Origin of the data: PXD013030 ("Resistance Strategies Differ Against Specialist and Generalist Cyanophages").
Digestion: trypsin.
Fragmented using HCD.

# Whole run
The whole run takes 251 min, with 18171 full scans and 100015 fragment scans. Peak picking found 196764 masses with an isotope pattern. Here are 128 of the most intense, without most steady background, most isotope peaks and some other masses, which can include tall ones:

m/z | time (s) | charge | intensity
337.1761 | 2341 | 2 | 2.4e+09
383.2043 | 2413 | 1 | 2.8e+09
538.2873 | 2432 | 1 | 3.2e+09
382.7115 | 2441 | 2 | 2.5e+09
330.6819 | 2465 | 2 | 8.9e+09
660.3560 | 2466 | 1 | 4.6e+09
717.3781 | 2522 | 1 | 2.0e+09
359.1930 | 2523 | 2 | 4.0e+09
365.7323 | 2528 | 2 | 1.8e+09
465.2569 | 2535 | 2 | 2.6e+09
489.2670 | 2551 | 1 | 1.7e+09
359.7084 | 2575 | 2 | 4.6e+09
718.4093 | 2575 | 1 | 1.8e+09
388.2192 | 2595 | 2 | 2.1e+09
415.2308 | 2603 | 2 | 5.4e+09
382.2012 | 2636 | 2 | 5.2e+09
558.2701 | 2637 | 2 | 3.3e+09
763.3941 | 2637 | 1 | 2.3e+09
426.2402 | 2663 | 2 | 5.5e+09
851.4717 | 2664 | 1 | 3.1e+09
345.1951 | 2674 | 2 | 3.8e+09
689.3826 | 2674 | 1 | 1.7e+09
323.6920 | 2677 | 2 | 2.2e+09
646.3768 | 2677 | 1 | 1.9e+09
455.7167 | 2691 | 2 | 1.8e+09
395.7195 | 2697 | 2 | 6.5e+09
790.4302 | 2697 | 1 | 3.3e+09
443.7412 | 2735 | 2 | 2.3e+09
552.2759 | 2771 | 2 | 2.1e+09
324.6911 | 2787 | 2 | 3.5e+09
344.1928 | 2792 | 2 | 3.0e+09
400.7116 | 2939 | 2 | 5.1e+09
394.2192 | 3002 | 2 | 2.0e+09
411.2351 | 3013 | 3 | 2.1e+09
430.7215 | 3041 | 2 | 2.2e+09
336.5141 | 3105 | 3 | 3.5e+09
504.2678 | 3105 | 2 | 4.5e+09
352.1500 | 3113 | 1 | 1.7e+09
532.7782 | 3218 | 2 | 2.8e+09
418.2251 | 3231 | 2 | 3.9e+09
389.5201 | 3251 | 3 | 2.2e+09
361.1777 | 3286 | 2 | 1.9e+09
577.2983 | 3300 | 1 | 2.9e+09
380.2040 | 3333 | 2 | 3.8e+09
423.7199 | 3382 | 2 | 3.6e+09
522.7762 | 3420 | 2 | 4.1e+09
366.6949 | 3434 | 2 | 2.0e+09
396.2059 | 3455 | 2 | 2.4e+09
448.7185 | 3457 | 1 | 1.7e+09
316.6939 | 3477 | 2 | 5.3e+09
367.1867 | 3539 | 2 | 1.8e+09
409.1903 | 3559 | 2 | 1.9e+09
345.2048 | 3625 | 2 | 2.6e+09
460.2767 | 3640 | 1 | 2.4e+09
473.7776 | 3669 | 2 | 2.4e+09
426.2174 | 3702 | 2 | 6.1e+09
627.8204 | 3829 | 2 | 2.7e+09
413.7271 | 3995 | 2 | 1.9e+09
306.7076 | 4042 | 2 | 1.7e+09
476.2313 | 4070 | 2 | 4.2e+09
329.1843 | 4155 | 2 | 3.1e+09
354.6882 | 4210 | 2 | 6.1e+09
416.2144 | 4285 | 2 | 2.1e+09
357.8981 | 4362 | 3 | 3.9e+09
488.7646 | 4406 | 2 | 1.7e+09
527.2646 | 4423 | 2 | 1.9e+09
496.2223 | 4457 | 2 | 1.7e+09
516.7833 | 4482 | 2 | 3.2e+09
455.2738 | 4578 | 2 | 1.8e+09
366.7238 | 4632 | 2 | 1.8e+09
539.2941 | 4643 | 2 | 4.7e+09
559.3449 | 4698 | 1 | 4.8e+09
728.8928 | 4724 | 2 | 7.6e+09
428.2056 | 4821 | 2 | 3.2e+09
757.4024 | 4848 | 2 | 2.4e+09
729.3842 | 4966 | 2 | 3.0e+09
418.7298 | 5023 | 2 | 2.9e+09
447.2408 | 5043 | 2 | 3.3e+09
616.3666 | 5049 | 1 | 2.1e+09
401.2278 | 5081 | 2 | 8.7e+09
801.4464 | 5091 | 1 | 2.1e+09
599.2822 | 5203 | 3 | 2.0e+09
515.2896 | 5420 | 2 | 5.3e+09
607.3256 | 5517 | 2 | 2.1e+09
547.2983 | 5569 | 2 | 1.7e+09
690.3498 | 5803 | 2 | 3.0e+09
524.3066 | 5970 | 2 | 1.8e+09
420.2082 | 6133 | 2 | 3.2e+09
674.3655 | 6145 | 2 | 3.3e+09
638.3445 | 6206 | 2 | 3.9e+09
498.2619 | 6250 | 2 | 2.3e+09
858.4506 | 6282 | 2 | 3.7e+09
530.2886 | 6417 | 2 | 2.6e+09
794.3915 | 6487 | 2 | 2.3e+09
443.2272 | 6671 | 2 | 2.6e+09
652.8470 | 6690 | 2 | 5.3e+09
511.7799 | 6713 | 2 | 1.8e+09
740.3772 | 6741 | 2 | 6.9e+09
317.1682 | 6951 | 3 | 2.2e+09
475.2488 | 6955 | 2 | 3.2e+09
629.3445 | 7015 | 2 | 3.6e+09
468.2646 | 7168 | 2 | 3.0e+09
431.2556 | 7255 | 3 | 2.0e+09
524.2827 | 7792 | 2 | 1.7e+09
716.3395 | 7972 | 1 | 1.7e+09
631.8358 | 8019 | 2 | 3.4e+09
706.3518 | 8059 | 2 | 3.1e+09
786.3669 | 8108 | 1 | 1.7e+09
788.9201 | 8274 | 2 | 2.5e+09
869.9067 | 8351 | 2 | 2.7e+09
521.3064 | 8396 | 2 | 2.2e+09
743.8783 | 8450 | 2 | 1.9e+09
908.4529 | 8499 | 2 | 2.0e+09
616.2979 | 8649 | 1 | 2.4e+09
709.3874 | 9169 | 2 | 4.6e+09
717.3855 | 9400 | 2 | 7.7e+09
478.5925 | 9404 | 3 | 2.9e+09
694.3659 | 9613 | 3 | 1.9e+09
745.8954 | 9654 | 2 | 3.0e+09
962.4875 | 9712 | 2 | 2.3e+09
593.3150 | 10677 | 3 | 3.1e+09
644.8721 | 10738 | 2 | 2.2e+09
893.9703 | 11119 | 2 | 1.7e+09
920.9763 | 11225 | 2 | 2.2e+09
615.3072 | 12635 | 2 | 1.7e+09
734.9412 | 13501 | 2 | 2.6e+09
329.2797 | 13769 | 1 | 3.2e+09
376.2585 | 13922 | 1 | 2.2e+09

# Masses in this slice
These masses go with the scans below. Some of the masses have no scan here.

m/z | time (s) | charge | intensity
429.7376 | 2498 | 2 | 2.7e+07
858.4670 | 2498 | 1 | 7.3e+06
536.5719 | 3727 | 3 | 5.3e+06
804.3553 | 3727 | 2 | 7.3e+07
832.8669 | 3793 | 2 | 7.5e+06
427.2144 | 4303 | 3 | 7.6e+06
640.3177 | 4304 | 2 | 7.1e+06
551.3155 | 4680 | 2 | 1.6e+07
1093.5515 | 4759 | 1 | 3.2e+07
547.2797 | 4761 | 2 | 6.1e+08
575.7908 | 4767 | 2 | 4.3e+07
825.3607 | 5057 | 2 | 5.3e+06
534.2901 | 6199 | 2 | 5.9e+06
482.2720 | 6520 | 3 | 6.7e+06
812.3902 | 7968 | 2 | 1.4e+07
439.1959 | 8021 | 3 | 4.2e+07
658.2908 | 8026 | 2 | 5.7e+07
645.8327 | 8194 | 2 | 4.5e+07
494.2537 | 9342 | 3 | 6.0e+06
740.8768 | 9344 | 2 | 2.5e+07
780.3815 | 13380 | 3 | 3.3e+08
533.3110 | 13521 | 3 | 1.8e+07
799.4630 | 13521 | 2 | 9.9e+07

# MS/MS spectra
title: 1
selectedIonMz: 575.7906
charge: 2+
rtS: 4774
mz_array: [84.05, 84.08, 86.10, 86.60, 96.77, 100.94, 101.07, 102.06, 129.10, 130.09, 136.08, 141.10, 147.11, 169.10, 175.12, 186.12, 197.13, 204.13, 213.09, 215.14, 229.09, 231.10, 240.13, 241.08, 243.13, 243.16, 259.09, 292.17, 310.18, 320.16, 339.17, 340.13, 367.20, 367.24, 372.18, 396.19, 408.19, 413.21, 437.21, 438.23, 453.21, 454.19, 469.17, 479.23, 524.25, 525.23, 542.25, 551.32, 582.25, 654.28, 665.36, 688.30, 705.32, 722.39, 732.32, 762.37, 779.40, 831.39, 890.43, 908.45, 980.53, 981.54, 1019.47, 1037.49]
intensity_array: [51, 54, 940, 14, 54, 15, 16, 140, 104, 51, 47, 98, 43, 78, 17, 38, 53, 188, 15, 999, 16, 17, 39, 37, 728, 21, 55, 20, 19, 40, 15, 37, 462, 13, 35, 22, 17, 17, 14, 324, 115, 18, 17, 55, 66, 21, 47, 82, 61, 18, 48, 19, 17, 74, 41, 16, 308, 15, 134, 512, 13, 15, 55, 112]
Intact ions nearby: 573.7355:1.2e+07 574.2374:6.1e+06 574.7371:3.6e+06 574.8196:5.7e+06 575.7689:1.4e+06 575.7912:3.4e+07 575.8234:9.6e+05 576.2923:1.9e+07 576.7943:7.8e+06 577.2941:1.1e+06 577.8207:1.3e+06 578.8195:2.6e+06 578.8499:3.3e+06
Fragment annotation: no assignments
Top candidate: unknown

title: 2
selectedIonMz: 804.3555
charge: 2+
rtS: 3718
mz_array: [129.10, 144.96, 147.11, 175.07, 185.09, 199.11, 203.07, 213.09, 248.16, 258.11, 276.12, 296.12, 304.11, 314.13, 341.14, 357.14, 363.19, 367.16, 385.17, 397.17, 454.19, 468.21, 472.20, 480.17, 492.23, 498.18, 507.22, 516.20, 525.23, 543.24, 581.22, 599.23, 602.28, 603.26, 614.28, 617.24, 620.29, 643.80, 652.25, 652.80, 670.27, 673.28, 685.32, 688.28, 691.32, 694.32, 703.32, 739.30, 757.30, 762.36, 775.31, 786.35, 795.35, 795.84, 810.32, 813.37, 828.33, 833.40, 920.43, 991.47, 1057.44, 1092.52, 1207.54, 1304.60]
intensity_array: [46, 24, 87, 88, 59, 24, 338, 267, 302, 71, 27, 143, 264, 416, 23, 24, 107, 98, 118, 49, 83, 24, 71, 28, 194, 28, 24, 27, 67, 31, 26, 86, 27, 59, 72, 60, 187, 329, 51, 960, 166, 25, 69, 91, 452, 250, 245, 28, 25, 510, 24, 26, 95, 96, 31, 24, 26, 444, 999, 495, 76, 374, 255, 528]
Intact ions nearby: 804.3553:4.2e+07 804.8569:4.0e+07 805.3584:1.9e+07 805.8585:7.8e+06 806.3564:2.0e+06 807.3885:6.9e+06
Fragment annotation:
ion	m/z
y1 +K	147.11
y2 +T	248.16
y3 +D	363.19
y4 +E	492.23
y5 +Q	620.29
y6 +A	691.32
y7 +A	762.36
y8 +A	833.40
y9 +S	920.43
y10 +A	991.47
y11 +T	1092.52
y12 +D	1207.54
y13 +P	1304.60
y13^2	652.80
y14^2 +T	703.32
b2 +SD	203.07
b3 +T	304.11
b6 +PDT	617.24
b7 +A	688.28
b8 +S	775.31
y1-18	129.10
y5-18	602.28
y5-17	603.26
y13-18^2	643.80
y14-18^2	694.32
b5-18	498.18
b6-18	599.23
b7-18	670.27
b8-18	757.30
b9-18	828.33
a2	175.07
a3	276.12
parent-18^2	795.35
parent-17^2	795.84
int(PD-28)	185.09
int(TP)	199.11
int(PD)	213.09
int(QE)	258.11
int(DTP-18)	296.12
int(DTP)	314.13
int(PDTA)	385.17
int(PDTAS)	472.20
int(PDTASA)	543.24
Top candidate: SDTPDTASAAAQEDTK (confidence 0.99)

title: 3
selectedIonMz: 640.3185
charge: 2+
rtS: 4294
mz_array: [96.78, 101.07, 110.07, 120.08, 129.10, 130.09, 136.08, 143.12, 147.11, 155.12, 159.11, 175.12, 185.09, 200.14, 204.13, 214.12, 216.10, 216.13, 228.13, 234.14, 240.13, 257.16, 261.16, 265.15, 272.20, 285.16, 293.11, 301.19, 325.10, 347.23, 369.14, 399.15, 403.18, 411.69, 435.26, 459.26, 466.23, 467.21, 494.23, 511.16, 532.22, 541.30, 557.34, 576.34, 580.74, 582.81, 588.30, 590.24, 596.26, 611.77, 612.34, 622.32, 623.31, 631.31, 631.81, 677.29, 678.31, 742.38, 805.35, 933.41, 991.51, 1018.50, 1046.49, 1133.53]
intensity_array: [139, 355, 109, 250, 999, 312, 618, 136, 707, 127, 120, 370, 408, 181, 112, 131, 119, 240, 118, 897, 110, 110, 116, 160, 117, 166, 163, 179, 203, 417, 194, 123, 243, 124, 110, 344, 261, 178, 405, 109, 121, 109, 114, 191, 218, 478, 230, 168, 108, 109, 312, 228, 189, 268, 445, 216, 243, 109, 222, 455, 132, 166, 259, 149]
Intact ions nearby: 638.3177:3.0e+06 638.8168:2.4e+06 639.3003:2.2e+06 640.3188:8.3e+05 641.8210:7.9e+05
Fragment annotation:
ion	m/z
y1 +K	147.11
y2 +S	234.14
y3 +L	347.23
y9^2	582.81
b5	677.29
b6 +Q	805.35
b6^2	403.18
b7 +Q	933.41
b7^2	467.21
b8 +L	1046.49
b9 +S	1133.53
y1-18	129.10
y1-17	130.09
y2-18	216.13
a8	1018.50
parent-18^2	631.31
parent-17^2	631.81
Q immonium	101.07
F immonium	120.08
Top candidate: DREFEQQLSK (confidence 0.99)

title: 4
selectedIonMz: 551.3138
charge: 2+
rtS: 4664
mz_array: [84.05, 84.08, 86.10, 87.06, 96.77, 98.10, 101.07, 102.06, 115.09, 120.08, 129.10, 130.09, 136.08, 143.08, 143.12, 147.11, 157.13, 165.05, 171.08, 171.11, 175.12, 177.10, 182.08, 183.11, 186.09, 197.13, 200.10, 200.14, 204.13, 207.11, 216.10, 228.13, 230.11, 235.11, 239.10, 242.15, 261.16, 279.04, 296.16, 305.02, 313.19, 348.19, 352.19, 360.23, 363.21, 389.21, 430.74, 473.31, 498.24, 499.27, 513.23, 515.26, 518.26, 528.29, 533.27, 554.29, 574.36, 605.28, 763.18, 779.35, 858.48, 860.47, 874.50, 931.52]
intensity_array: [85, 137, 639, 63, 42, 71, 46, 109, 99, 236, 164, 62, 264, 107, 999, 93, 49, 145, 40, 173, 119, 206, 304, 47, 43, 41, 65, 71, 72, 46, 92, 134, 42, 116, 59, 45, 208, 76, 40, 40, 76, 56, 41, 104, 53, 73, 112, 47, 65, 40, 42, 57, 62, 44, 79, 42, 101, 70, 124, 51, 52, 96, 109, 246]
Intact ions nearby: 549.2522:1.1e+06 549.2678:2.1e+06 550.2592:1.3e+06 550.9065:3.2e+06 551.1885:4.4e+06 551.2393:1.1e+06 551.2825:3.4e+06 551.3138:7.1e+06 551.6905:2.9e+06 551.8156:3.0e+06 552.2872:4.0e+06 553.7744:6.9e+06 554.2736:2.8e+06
Fragment annotation:
ion	m/z
y1 +K	147.11
y2 +N	261.16
y3 +V	360.23
y4 +I	473.31
y5 +T	574.36
y8 +SNV	874.50
y9 +G	931.52
b1 +(cam)-I	171.11
b2 +G	228.13
y1-18	129.10
y1-17	130.09
a1	143.12
a2	200.14
K-17 immonium	84.08
L/I immonium	86.10
N immonium	87.06
Top candidate: (cam)-IGSNVTIVNK (confidence 0.85); or something else (confidence 0.15)

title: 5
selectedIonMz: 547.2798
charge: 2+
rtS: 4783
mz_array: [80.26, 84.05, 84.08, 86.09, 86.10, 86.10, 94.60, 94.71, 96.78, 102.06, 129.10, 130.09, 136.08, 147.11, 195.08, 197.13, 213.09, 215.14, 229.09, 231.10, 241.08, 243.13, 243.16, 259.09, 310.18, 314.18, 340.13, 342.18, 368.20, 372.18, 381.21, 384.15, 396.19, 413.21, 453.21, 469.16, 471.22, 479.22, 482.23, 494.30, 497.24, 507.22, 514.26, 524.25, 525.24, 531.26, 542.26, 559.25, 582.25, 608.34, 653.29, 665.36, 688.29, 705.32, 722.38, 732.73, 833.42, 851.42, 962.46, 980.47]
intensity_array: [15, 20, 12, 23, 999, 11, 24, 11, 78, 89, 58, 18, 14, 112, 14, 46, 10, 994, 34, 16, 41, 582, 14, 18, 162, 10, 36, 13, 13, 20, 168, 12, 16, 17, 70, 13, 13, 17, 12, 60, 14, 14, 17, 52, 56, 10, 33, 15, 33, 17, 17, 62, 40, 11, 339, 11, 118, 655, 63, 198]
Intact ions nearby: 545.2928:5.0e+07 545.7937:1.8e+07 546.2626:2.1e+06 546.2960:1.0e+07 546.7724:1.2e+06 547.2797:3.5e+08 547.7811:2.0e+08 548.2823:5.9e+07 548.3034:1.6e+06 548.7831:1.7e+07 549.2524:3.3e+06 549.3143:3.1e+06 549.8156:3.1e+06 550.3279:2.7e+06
Fragment annotation:
ion	m/z
y1 +K	147.11
y2 +Y	310.18
y3 +A	381.21
y4 +L	494.30
y5 +N	608.34
y6 +G	665.36
y7 +G	722.38
y8 +E	851.42
y9 +E	980.47
b2 +LE	243.13
b3 +E	372.18
y1-18	129.10
y1-17	130.09
y8-18	833.42
y9-18	962.46
b6-18	582.25
a2	215.14
int(GGN)	229.09
int(EE-28)	231.10
int(EE-18)	241.08
int(EE)	259.09
int(GGNL)	342.18
E-18 immonium	84.05
K-17 immonium	84.08
L/I immonium	86.10
E immonium	102.06
Y immonium	136.08
Top candidate: LEEGGNLAYK (confidence 0.99)

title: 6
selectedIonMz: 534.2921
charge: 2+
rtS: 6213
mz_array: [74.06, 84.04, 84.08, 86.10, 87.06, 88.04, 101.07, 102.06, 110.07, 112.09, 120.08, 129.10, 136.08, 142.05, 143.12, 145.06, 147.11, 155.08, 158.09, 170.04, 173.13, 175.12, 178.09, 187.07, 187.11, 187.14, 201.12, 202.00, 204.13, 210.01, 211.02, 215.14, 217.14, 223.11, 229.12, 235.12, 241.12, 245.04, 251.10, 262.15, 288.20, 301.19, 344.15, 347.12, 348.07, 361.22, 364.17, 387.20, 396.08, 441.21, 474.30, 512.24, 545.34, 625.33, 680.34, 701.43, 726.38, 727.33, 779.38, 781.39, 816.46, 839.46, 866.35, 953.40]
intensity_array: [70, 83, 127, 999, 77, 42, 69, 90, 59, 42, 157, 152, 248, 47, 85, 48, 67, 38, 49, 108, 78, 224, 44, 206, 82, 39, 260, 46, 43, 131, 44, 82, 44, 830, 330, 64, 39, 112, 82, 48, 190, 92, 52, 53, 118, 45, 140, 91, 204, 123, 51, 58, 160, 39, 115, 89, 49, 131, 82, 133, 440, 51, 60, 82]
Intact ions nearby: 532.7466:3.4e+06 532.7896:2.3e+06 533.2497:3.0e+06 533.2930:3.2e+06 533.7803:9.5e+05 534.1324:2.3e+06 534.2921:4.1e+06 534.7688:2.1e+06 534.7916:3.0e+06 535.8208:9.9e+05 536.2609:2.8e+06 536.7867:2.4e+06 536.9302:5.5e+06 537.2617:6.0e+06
Fragment annotation:
ion	m/z
y1 +R	175.12
y2 +S	262.15
y3 +V	361.22
y4 +L	474.30
y5 +A	545.34
y7 +GV	701.43
b2 +SY	251.10
y1-17	158.09
a2	223.11
L/I immonium	86.10
N immonium	87.06
R-17 immonium	112.09
Y immonium	136.08
Top candidate: SYNGVALVSR at M+2 (confidence 0.50); or SYN(deam)GVALVSR at M+1 (confidence 0.45)
A deamidated peptide is hard to tell from a heavier isotope of the unmodified one.

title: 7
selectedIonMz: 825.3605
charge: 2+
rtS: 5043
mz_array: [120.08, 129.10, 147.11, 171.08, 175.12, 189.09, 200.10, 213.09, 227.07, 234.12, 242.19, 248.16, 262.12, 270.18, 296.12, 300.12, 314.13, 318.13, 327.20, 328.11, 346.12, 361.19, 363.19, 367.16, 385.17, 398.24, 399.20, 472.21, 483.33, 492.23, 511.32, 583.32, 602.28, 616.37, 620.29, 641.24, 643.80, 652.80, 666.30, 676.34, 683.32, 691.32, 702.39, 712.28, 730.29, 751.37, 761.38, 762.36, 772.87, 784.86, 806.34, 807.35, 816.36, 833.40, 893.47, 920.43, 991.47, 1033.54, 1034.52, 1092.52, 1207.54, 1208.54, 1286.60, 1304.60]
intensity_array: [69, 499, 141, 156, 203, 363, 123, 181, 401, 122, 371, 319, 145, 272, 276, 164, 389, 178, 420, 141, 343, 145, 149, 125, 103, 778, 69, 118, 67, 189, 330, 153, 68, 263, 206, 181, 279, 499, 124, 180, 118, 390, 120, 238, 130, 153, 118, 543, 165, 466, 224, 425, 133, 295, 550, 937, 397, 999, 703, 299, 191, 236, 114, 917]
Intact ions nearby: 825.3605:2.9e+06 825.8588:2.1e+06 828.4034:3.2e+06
Against scan 2, the neutral mass is about 42.01 Da heavier. The peaks in common include scan 2's y7, y8, y9, y10, y11, y12, y13 and y13^2. Moved by the same mass: scan 2's b3 to 346.12, b7 to 730.29.
Fragment annotation:
ion	m/z
y1 +K	147.11
y2 +T	248.16
y3 +D	363.19
y4 +E	492.23
y5 +Q	620.29
y6 +A	691.32
y7 +A	762.36
y8 +A	833.40
y9 +S	920.43
y10 +A	991.47
y11 +T	1092.52
y12 +D	1207.54
y13 +P	1304.60
y13^2	652.80
b3 +(ac)-SDT	346.12
b7	730.29
y1-18	129.10
y5-18	602.28
y13-18^2	643.80
b2-18	227.07
b3-18	328.11
b6-18	641.24
b7-18	712.28
a3	318.13
parent-18^2	816.36
int(AQ)	200.10
int(PD)	213.09
int(DTP-18)	296.12
int(DTP)	314.13
int(PDTA)	385.17
y12 isotope	1208.54
Top candidate: (ac)-SDTPDTASAAAQEDTK (confidence 0.99)

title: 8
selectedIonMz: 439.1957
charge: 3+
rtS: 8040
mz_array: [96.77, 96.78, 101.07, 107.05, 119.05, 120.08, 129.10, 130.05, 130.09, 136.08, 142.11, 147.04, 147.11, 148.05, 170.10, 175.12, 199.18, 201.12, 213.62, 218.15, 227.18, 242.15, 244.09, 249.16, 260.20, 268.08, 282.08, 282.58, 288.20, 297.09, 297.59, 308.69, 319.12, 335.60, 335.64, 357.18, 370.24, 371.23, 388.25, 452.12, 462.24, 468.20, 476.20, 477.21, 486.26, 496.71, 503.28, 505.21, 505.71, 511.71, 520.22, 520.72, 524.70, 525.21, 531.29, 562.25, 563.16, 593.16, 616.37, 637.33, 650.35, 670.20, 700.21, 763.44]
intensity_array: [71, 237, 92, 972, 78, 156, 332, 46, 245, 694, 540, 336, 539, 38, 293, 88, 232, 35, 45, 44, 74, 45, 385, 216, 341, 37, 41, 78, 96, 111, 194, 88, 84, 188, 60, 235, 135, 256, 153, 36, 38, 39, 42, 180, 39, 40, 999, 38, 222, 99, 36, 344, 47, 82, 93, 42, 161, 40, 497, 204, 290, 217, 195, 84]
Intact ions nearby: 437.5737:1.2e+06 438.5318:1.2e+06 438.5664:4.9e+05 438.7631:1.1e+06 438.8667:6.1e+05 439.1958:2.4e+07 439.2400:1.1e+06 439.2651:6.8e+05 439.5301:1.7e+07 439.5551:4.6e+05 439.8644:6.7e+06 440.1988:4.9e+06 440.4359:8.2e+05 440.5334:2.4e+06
Fragment annotation:
ion	m/z
y1 +K	147.11
y2 +I	260.20
y3 +Q	388.25
y4 +D	503.28
y5 +L	616.37
y5^2	308.69
b6	700.21
y1-18	129.10
y1-17	130.09
y3-18	370.24
y3-17	371.23
y4-17	486.26
a2	249.16
int(LDQ)	357.18
Q immonium	101.07
Y immonium	136.08
Top candidate: YLSPGELDQIK + an iron(III) ion in place of three protons (+52.911 Da) (site open) (confidence 0.90)

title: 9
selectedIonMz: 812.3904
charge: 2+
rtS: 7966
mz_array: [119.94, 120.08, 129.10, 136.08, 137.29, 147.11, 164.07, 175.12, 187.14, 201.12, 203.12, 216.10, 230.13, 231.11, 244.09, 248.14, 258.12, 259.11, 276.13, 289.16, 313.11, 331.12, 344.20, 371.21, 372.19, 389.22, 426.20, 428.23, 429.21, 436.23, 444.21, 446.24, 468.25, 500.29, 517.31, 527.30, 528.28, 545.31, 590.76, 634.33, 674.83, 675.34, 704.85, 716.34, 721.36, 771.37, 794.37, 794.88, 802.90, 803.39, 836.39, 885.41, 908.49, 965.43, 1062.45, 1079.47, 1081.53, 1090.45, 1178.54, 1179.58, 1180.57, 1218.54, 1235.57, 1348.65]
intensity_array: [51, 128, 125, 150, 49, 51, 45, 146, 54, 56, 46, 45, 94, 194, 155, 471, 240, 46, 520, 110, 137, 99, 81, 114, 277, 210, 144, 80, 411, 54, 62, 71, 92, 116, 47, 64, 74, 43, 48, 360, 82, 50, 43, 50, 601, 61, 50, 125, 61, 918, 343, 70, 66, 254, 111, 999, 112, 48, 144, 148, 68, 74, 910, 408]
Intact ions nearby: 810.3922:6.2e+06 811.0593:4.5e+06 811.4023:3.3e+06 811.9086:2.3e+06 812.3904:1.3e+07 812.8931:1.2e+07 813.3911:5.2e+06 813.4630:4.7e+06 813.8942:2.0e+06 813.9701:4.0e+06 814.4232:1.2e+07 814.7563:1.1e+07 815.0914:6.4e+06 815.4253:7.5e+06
Fragment annotation:
ion	m/z
y1 +R	175.12
y2 +N	289.16
y3 +F	436.23
y5 +PT	634.33
y6 +S	721.36
y7 +D	836.39
y8 +E	965.43
y9 +N	1079.47
y10 +V	1178.54
y11 +G	1235.57
y12 +I	1348.65
y12^2	674.83
b2 +QF	276.13
b3 +I	389.22
b4 +G	446.24
b5 +V	545.31
y9-17	1062.45
y11-17	1218.54
b2-18	258.12
b2-17	259.11
b3-18	371.21
b3-17	372.19
b4-18	428.23
b4-17	429.21
b5-18	527.30
b5-17	528.28
b7-17	771.37
b8-18	885.41
a2	248.14
a5	517.31
parent-18^2	803.39
int(NE-28)	216.10
int(NE)	244.09
F immonium	120.08
Top candidate: QFIGVNEDSPTFNR (confidence 0.99)

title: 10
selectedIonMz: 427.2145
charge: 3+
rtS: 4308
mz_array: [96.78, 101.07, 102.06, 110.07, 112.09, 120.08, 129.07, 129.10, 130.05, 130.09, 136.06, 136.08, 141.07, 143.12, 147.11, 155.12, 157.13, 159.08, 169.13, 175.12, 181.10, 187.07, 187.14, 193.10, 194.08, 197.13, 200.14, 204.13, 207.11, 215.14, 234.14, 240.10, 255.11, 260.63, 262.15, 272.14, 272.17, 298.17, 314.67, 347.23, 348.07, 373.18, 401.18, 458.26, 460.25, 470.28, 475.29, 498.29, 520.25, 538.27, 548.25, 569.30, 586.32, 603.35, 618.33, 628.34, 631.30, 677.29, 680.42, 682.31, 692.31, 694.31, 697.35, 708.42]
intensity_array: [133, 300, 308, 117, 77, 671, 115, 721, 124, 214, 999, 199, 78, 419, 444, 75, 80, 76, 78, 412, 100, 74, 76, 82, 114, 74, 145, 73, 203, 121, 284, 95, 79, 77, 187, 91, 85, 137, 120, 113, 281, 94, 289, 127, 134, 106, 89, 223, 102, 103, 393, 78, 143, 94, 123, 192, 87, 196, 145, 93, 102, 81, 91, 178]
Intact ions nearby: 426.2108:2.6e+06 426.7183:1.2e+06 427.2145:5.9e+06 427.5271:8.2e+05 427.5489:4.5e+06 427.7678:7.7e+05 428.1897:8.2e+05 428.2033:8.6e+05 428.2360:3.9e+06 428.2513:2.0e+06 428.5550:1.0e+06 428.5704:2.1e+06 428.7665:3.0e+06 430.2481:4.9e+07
Same neutral mass as scan 3, in a different charge state and at about the same time. Recurring here: that scan's b5, y1, y2 and y3.
Fragment annotation:
ion	m/z
y1 +K	147.11
y2 +S	234.14
y3 +L	347.23
y4 +Q	475.29
y5 +Q	603.35
b2 +DR	272.14
b3 +E	401.18
b4 +F	548.25
b5 +E	677.29
y1-18	129.10
y1-17	130.09
y4-17	458.26
y5-17	586.32
b2-17	255.11
a3	373.18
a4	520.25
Q immonium	101.07
E immonium	102.06
R-17 immonium	112.09
F immonium	120.08
Top candidate: DREFEQQLSK (confidence 0.99)

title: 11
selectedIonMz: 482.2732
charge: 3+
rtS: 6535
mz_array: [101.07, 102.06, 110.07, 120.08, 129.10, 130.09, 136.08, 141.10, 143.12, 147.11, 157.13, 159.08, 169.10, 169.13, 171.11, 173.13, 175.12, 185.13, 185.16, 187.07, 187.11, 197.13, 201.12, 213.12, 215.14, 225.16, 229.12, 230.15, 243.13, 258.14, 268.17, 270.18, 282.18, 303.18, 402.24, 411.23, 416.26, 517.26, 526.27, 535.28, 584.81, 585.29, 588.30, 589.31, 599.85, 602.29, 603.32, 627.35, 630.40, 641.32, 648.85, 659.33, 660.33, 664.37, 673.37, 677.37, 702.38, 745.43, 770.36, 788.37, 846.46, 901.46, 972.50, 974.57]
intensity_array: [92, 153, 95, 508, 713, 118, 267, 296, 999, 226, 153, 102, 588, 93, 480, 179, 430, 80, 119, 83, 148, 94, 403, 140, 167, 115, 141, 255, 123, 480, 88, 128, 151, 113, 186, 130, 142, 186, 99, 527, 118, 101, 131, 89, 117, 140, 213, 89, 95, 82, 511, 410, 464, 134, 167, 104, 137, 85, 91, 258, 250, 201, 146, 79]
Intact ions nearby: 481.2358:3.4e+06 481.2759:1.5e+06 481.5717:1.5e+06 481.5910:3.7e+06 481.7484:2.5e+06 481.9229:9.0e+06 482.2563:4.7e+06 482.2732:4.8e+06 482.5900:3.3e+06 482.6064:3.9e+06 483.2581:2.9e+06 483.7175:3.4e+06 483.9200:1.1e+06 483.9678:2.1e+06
Fragment annotation:
ion	m/z
y1 +R	175.12
y2 +Q	303.18
y3 +L	416.26
y5 +TL	630.40
y6 +D	745.43
y7 +T	846.46
y8 +K	974.57
y11^2 +EEL	673.37
b2 +VE	229.12
y10-18^2	599.85
y11-18^2	664.37
b11-17^2	627.35
a2	201.12
Q immonium	101.07
E immonium	102.06
Top candidate: VEELKTDTLLQR (confidence 0.99)

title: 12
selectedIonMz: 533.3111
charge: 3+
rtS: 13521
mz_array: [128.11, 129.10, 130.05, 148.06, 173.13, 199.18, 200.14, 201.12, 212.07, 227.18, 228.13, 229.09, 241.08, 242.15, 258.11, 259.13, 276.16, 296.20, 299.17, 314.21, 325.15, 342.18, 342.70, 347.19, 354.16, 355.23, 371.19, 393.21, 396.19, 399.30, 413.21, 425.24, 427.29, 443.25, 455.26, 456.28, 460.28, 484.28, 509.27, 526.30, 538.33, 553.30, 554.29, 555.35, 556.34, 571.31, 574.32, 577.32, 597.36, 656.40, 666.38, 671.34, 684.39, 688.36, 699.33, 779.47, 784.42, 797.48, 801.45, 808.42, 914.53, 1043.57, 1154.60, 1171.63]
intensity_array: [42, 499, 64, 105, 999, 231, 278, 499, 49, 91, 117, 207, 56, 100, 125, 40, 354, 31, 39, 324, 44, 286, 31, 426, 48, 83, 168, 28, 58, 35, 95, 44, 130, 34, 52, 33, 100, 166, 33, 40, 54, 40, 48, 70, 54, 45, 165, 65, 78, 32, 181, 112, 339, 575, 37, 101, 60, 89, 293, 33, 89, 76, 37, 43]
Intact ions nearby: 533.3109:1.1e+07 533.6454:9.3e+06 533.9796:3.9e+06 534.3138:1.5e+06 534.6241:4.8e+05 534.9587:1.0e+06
Fragment annotation:
ion	m/z
y1 +E	148.06
y2 +K	276.16
y3 +A	347.19
y4 +I	460.28
y5 +N	574.32
y6 +N	688.36
y7 +I	801.45
y8 +L	914.53
y9 +E	1043.57
y10 +Q	1171.63
b2 +TV	201.12
b3 +L	314.21
b4 +I	427.29
b5 +Q	555.35
b6 +E	684.39
b7 +L	797.48
y1-18	130.05
y2-17	259.13
y4-17	443.25
y6-17	671.34
y7-17	784.42
y10-17	1154.60
y10-18^2	577.32
b3-18	296.20
b5-17	538.33
b6-18	666.38
b7-18	779.47
a2	173.13
a4	399.30
a6	656.40
int(LI-28)	199.18
int(AK)	200.14
int(LI)	227.18
int(IN)	228.13
int(NN)	229.09
int(IQ)	242.15
int(QE)	258.11
int(NIA)	299.17
int(INN)	342.18
int(LIQ)	355.23
int(IQE)	371.19
int(NNIA)	413.21
int(LINN)	455.26
int(LIQE)	484.28
Top candidate: TVLIQELINNIAKE (confidence 0.99)

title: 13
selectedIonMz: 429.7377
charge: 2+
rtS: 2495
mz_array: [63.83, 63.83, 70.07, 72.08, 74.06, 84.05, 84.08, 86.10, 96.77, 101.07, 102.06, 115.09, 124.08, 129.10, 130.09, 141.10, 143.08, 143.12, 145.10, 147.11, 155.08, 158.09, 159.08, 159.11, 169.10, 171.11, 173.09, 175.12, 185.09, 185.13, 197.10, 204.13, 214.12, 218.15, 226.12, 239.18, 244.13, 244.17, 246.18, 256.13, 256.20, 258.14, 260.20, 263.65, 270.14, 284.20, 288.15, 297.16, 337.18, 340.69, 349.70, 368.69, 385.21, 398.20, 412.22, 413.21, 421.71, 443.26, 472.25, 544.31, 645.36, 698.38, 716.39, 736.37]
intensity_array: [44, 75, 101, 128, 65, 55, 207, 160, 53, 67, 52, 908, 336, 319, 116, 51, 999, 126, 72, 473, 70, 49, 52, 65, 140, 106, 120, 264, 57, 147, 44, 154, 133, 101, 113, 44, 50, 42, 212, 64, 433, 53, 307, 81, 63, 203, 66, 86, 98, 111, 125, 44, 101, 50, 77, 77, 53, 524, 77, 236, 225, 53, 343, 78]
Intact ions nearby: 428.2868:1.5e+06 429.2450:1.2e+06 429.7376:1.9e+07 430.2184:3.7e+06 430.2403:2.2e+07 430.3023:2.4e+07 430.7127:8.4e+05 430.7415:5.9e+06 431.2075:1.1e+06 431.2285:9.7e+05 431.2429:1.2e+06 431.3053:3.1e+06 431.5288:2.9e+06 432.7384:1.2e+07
Fragment annotation:
ion	m/z
y1 +K	147.11
y2 +A	218.15
y4 +PQ	443.26
y5 +T	544.31
y6 +T	645.36
y7 +A	716.39
b2 +AA	143.08
b3 +A	214.12
y1-18	129.10
y1-17	130.09
y5-18^2	263.65
y7-18	698.38
y7-18^2	349.70
y8-18^2	385.21
b4-18	297.16
b5-18	398.20
a2	115.09
int(AT-28)	145.10
int(AT-18)	155.08
int(AT)	173.09
int(PQ)	226.12
int(AAT)	244.13
P immonium	70.07
T immonium	74.06
Q-17 immonium	84.05
K-17 immonium	84.08
Q immonium	101.07
Top candidate: AAATTPQAK (confidence 0.99)

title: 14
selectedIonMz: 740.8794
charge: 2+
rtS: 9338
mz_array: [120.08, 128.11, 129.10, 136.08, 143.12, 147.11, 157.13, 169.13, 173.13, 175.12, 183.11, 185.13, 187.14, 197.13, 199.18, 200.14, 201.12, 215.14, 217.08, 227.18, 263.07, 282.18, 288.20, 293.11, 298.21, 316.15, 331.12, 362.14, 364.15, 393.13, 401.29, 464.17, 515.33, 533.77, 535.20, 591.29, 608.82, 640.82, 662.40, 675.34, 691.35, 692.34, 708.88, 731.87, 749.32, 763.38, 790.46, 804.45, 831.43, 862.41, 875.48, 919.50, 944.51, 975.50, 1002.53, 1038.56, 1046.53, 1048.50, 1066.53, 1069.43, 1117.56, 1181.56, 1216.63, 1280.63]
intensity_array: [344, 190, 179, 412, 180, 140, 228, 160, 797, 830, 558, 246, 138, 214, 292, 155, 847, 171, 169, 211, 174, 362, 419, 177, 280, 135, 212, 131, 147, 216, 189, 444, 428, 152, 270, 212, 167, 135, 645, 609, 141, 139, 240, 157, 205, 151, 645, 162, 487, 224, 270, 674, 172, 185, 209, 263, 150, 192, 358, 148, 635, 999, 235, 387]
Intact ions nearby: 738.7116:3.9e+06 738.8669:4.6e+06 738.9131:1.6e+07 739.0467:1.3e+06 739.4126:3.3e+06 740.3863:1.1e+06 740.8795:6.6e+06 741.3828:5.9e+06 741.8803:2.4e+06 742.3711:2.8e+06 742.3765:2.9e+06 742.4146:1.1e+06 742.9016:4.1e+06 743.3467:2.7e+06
Fragment annotation:
ion	m/z
y1 +R	175.12
y2 +L	288.20
y3 +L	401.29
y4 +N	515.33
y5 +F	662.40
y6 +Q	790.46
y7 +E	919.50
y8 +M(ox)	1066.53
y8^2	533.77
y9 +D	1181.56
y9^2	591.29
y10 +V	1280.63
y10^2	640.82
y11^2 +T	691.35
b2 +VT	201.12
y8-64	1002.53
y9-64	1117.56
y10-64	1216.63
y10-64^2	608.82
b2-18	183.11
b3-18	282.18
a2	173.13
parent-64^2	708.88
parent-18^2	731.87
int(LL-28)	199.18
int(LL)	227.18
int(DM(ox))	263.07
int(TVD)	316.15
int(VDM(ox))	362.14
F immonium	120.08
Top candidate: VTVDM(ox)EQFNLLR (confidence 0.99)

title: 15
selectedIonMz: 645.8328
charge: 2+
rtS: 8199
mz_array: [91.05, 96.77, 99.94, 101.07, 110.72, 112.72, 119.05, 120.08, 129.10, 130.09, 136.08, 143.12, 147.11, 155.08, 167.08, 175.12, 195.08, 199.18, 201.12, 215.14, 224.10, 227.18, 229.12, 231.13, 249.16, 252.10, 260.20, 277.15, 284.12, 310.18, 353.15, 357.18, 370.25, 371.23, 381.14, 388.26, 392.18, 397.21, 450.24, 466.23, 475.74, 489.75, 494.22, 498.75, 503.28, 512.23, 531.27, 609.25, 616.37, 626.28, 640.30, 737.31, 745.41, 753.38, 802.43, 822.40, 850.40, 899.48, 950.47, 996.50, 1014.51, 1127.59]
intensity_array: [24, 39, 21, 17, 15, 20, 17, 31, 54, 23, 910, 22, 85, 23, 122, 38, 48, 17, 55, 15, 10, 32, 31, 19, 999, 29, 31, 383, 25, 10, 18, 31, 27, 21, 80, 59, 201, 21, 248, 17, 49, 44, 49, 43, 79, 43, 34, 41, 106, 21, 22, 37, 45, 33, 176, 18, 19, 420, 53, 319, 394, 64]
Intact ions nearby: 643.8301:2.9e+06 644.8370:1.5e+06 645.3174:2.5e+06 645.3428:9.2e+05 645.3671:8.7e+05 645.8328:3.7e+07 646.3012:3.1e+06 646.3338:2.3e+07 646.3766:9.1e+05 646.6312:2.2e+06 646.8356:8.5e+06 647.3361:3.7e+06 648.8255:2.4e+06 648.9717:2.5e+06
Against scan 8, this peptide measures about 24.91 Da lighter. Shared peaks include scan 8's y1, y2, y3, y4 and y5.
Fragment annotation:
ion	m/z
y1 +K	147.11
y2 +I	260.20
y3 +Q	388.26
y4 +D	503.28
y5 +L	616.37
y6 +E	745.41
y7 +G	802.43
y8 +P	899.48
y8^2	450.24
y9 +S(fo)	1014.51
y10 +L	1127.59
b2 +YL	277.15
b3 +S(fo)	392.18
y1-18	129.10
y1-17	130.09
y3-18	370.25
y3-17	371.23
y9-18	996.50
y9-18^2	498.75
a2	249.16
int(PG)	155.08
int(LS(fo)-28)	201.12
int(LS(fo))	229.12
int(PGE)	284.12
int(LDQ)	357.18
int(PGEL)	397.21
int(PGELD)	512.23
int(PGELDQ)	640.30
Q immonium	101.07
Y immonium	136.08
Top candidate: YLS(fo)PGELDQIK (confidence 0.90)

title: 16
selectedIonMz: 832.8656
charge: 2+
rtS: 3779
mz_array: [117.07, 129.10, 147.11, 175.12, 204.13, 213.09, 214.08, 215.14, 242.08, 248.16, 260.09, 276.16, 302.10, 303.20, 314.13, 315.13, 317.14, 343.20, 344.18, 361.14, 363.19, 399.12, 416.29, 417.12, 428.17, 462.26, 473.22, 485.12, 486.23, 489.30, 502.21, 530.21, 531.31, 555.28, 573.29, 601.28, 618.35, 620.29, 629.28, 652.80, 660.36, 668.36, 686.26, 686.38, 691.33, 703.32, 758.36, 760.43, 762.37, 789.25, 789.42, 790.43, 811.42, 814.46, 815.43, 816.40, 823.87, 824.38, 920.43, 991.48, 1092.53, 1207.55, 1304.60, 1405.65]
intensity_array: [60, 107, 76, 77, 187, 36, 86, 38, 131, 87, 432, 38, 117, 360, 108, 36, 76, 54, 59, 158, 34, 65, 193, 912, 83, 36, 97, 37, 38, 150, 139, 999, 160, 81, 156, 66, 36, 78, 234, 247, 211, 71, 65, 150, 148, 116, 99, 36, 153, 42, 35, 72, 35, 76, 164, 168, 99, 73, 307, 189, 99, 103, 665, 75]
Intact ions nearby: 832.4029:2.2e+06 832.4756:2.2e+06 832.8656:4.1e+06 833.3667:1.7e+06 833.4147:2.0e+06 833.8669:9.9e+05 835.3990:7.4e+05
Against scan 2, this peptide measures about 57.02 Da heavier. The peaks in common include scan 2's y7, y9, y10, y11, y12, y13, y13^2 and y14^2. Shifted by that mass: that scan's b2 to 260.09, b3 to 361.14.
Fragment annotation:
ion	m/z
y1 +K	147.11
y2 +T	248.16
y3 +D	363.19
y5 +QE	620.29
y6 +A	691.33
y7 +A	762.37
y9 +SA	920.43
y10 +A	991.48
y11 +T	1092.53
y12 +D	1207.55
y13 +P	1304.60
y13^2	652.80
y14 +T	1405.65
y14^2	703.32
b2 +(cam)-SD	260.09
b3 +T	361.14
y1-18	129.10
b2-18	242.08
a1	117.07
parent-18^2	823.87
int(DTP)	314.13
Top candidate: (cam)-SDTPDTASAAAQEDTK (confidence 0.65); or SD(cam)TPDTASAAAQEDTK (confidence 0.10); or something else (confidence 0.25)
Localization is not certain.

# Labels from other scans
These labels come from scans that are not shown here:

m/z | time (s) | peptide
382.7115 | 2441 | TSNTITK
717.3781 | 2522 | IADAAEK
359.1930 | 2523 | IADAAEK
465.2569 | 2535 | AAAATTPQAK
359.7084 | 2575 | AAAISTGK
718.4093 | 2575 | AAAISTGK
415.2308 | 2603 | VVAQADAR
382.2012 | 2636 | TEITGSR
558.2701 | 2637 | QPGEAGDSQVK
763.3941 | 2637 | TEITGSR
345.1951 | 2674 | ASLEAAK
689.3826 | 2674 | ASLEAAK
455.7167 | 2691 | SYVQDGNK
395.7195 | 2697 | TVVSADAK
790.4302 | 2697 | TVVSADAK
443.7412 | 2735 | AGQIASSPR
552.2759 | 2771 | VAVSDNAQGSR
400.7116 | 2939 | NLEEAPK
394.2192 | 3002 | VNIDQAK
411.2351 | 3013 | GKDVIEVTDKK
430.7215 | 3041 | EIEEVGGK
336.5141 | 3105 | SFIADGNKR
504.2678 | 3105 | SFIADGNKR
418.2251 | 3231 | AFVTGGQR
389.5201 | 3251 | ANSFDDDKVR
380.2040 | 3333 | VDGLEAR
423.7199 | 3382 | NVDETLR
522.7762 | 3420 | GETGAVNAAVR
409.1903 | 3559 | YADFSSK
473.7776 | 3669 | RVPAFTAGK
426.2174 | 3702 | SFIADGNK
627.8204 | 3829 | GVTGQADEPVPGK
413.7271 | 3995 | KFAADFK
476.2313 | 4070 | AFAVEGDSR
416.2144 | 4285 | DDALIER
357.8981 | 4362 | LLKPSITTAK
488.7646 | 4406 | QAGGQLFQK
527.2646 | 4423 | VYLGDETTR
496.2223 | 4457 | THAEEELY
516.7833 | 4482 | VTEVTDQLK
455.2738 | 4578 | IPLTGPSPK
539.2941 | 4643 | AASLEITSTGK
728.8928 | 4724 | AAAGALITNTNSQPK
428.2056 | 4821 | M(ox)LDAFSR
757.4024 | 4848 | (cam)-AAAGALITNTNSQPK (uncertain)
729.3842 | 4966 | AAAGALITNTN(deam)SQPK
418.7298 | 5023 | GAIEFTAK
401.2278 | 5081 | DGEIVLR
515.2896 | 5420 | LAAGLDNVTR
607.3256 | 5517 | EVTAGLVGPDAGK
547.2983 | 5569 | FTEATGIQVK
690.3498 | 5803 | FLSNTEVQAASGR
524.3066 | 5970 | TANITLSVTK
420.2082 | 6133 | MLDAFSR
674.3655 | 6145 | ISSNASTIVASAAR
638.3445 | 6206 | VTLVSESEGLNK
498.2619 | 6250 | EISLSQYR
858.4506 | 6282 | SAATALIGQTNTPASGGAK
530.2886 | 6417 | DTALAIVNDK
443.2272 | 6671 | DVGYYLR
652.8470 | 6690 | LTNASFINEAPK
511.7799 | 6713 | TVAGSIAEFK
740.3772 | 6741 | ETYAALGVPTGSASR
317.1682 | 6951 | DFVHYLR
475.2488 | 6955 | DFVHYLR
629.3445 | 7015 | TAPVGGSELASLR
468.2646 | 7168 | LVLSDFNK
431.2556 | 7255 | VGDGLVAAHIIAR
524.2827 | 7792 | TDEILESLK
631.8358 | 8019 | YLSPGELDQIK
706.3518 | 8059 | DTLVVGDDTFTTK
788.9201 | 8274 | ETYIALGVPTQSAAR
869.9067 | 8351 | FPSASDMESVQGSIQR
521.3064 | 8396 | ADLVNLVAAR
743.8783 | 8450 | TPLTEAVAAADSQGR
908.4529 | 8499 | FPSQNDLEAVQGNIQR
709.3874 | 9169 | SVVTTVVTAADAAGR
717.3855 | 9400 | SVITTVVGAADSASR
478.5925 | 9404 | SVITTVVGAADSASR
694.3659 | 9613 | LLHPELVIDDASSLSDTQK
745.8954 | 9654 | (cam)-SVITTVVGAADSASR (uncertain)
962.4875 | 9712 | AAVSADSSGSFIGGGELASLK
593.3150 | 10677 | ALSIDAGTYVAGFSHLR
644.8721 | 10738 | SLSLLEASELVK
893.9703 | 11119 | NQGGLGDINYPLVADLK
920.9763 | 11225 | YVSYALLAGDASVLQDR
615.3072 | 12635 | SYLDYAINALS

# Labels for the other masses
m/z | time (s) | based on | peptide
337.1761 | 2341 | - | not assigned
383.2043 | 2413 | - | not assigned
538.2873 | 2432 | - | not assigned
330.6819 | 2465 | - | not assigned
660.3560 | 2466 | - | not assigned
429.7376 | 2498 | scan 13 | AAATTPQAK
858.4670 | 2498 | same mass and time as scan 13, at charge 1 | AAATTPQAK
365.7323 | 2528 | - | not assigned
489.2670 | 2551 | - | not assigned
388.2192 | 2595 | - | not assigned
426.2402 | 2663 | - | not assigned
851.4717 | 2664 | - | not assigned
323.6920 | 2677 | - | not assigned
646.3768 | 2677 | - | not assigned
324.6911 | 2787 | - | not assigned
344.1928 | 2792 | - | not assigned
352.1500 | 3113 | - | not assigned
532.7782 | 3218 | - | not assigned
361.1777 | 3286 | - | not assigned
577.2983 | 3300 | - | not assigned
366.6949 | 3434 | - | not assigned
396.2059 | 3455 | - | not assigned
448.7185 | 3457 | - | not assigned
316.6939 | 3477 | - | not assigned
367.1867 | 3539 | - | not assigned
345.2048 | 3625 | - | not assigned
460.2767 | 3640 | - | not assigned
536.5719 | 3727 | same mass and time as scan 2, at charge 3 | SDTPDTASAAAQEDTK
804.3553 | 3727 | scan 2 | SDTPDTASAAAQEDTK
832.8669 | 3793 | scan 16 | (cam)-SDTPDTASAAAQEDTK (uncertain)
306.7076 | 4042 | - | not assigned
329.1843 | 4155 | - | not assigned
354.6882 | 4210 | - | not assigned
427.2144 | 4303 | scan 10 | DREFEQQLSK
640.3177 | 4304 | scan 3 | DREFEQQLSK
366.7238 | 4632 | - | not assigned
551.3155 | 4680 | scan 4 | (cam)-IGSNVTIVNK
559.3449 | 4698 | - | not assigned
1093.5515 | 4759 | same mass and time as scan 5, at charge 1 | LEEGGNLAYK
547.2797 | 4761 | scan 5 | LEEGGNLAYK
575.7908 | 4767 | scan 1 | not assigned
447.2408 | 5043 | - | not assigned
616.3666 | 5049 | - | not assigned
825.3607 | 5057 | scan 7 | (ac)-SDTPDTASAAAQEDTK
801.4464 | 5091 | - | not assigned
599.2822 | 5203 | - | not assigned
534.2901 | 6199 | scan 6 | SYNGVALVSR at M+2 (uncertain)
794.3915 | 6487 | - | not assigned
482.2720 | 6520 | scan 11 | VEELKTDTLLQR
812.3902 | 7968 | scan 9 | QFIGVNEDSPTFNR
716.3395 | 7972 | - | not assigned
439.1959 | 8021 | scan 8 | YLSPGELDQIK with an iron(III) ion in place of three protons (+52.911 Da) (unlocalised)
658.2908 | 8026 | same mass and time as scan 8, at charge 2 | YLSPGELDQIK and an iron(III) ion in place of three protons (+52.911 Da), position not fixed by the fragments
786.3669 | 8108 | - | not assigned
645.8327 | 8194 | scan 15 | YLS(fo)PGELDQIK
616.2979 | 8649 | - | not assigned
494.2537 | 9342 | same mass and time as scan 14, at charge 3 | VTVDM(ox)EQFNLLR
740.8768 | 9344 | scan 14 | VTVDM(ox)EQFNLLR
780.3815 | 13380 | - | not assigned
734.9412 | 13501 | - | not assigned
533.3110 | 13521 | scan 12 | TVLIQELINNIAKE
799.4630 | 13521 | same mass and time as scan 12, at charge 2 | TVLIQELINNIAKE
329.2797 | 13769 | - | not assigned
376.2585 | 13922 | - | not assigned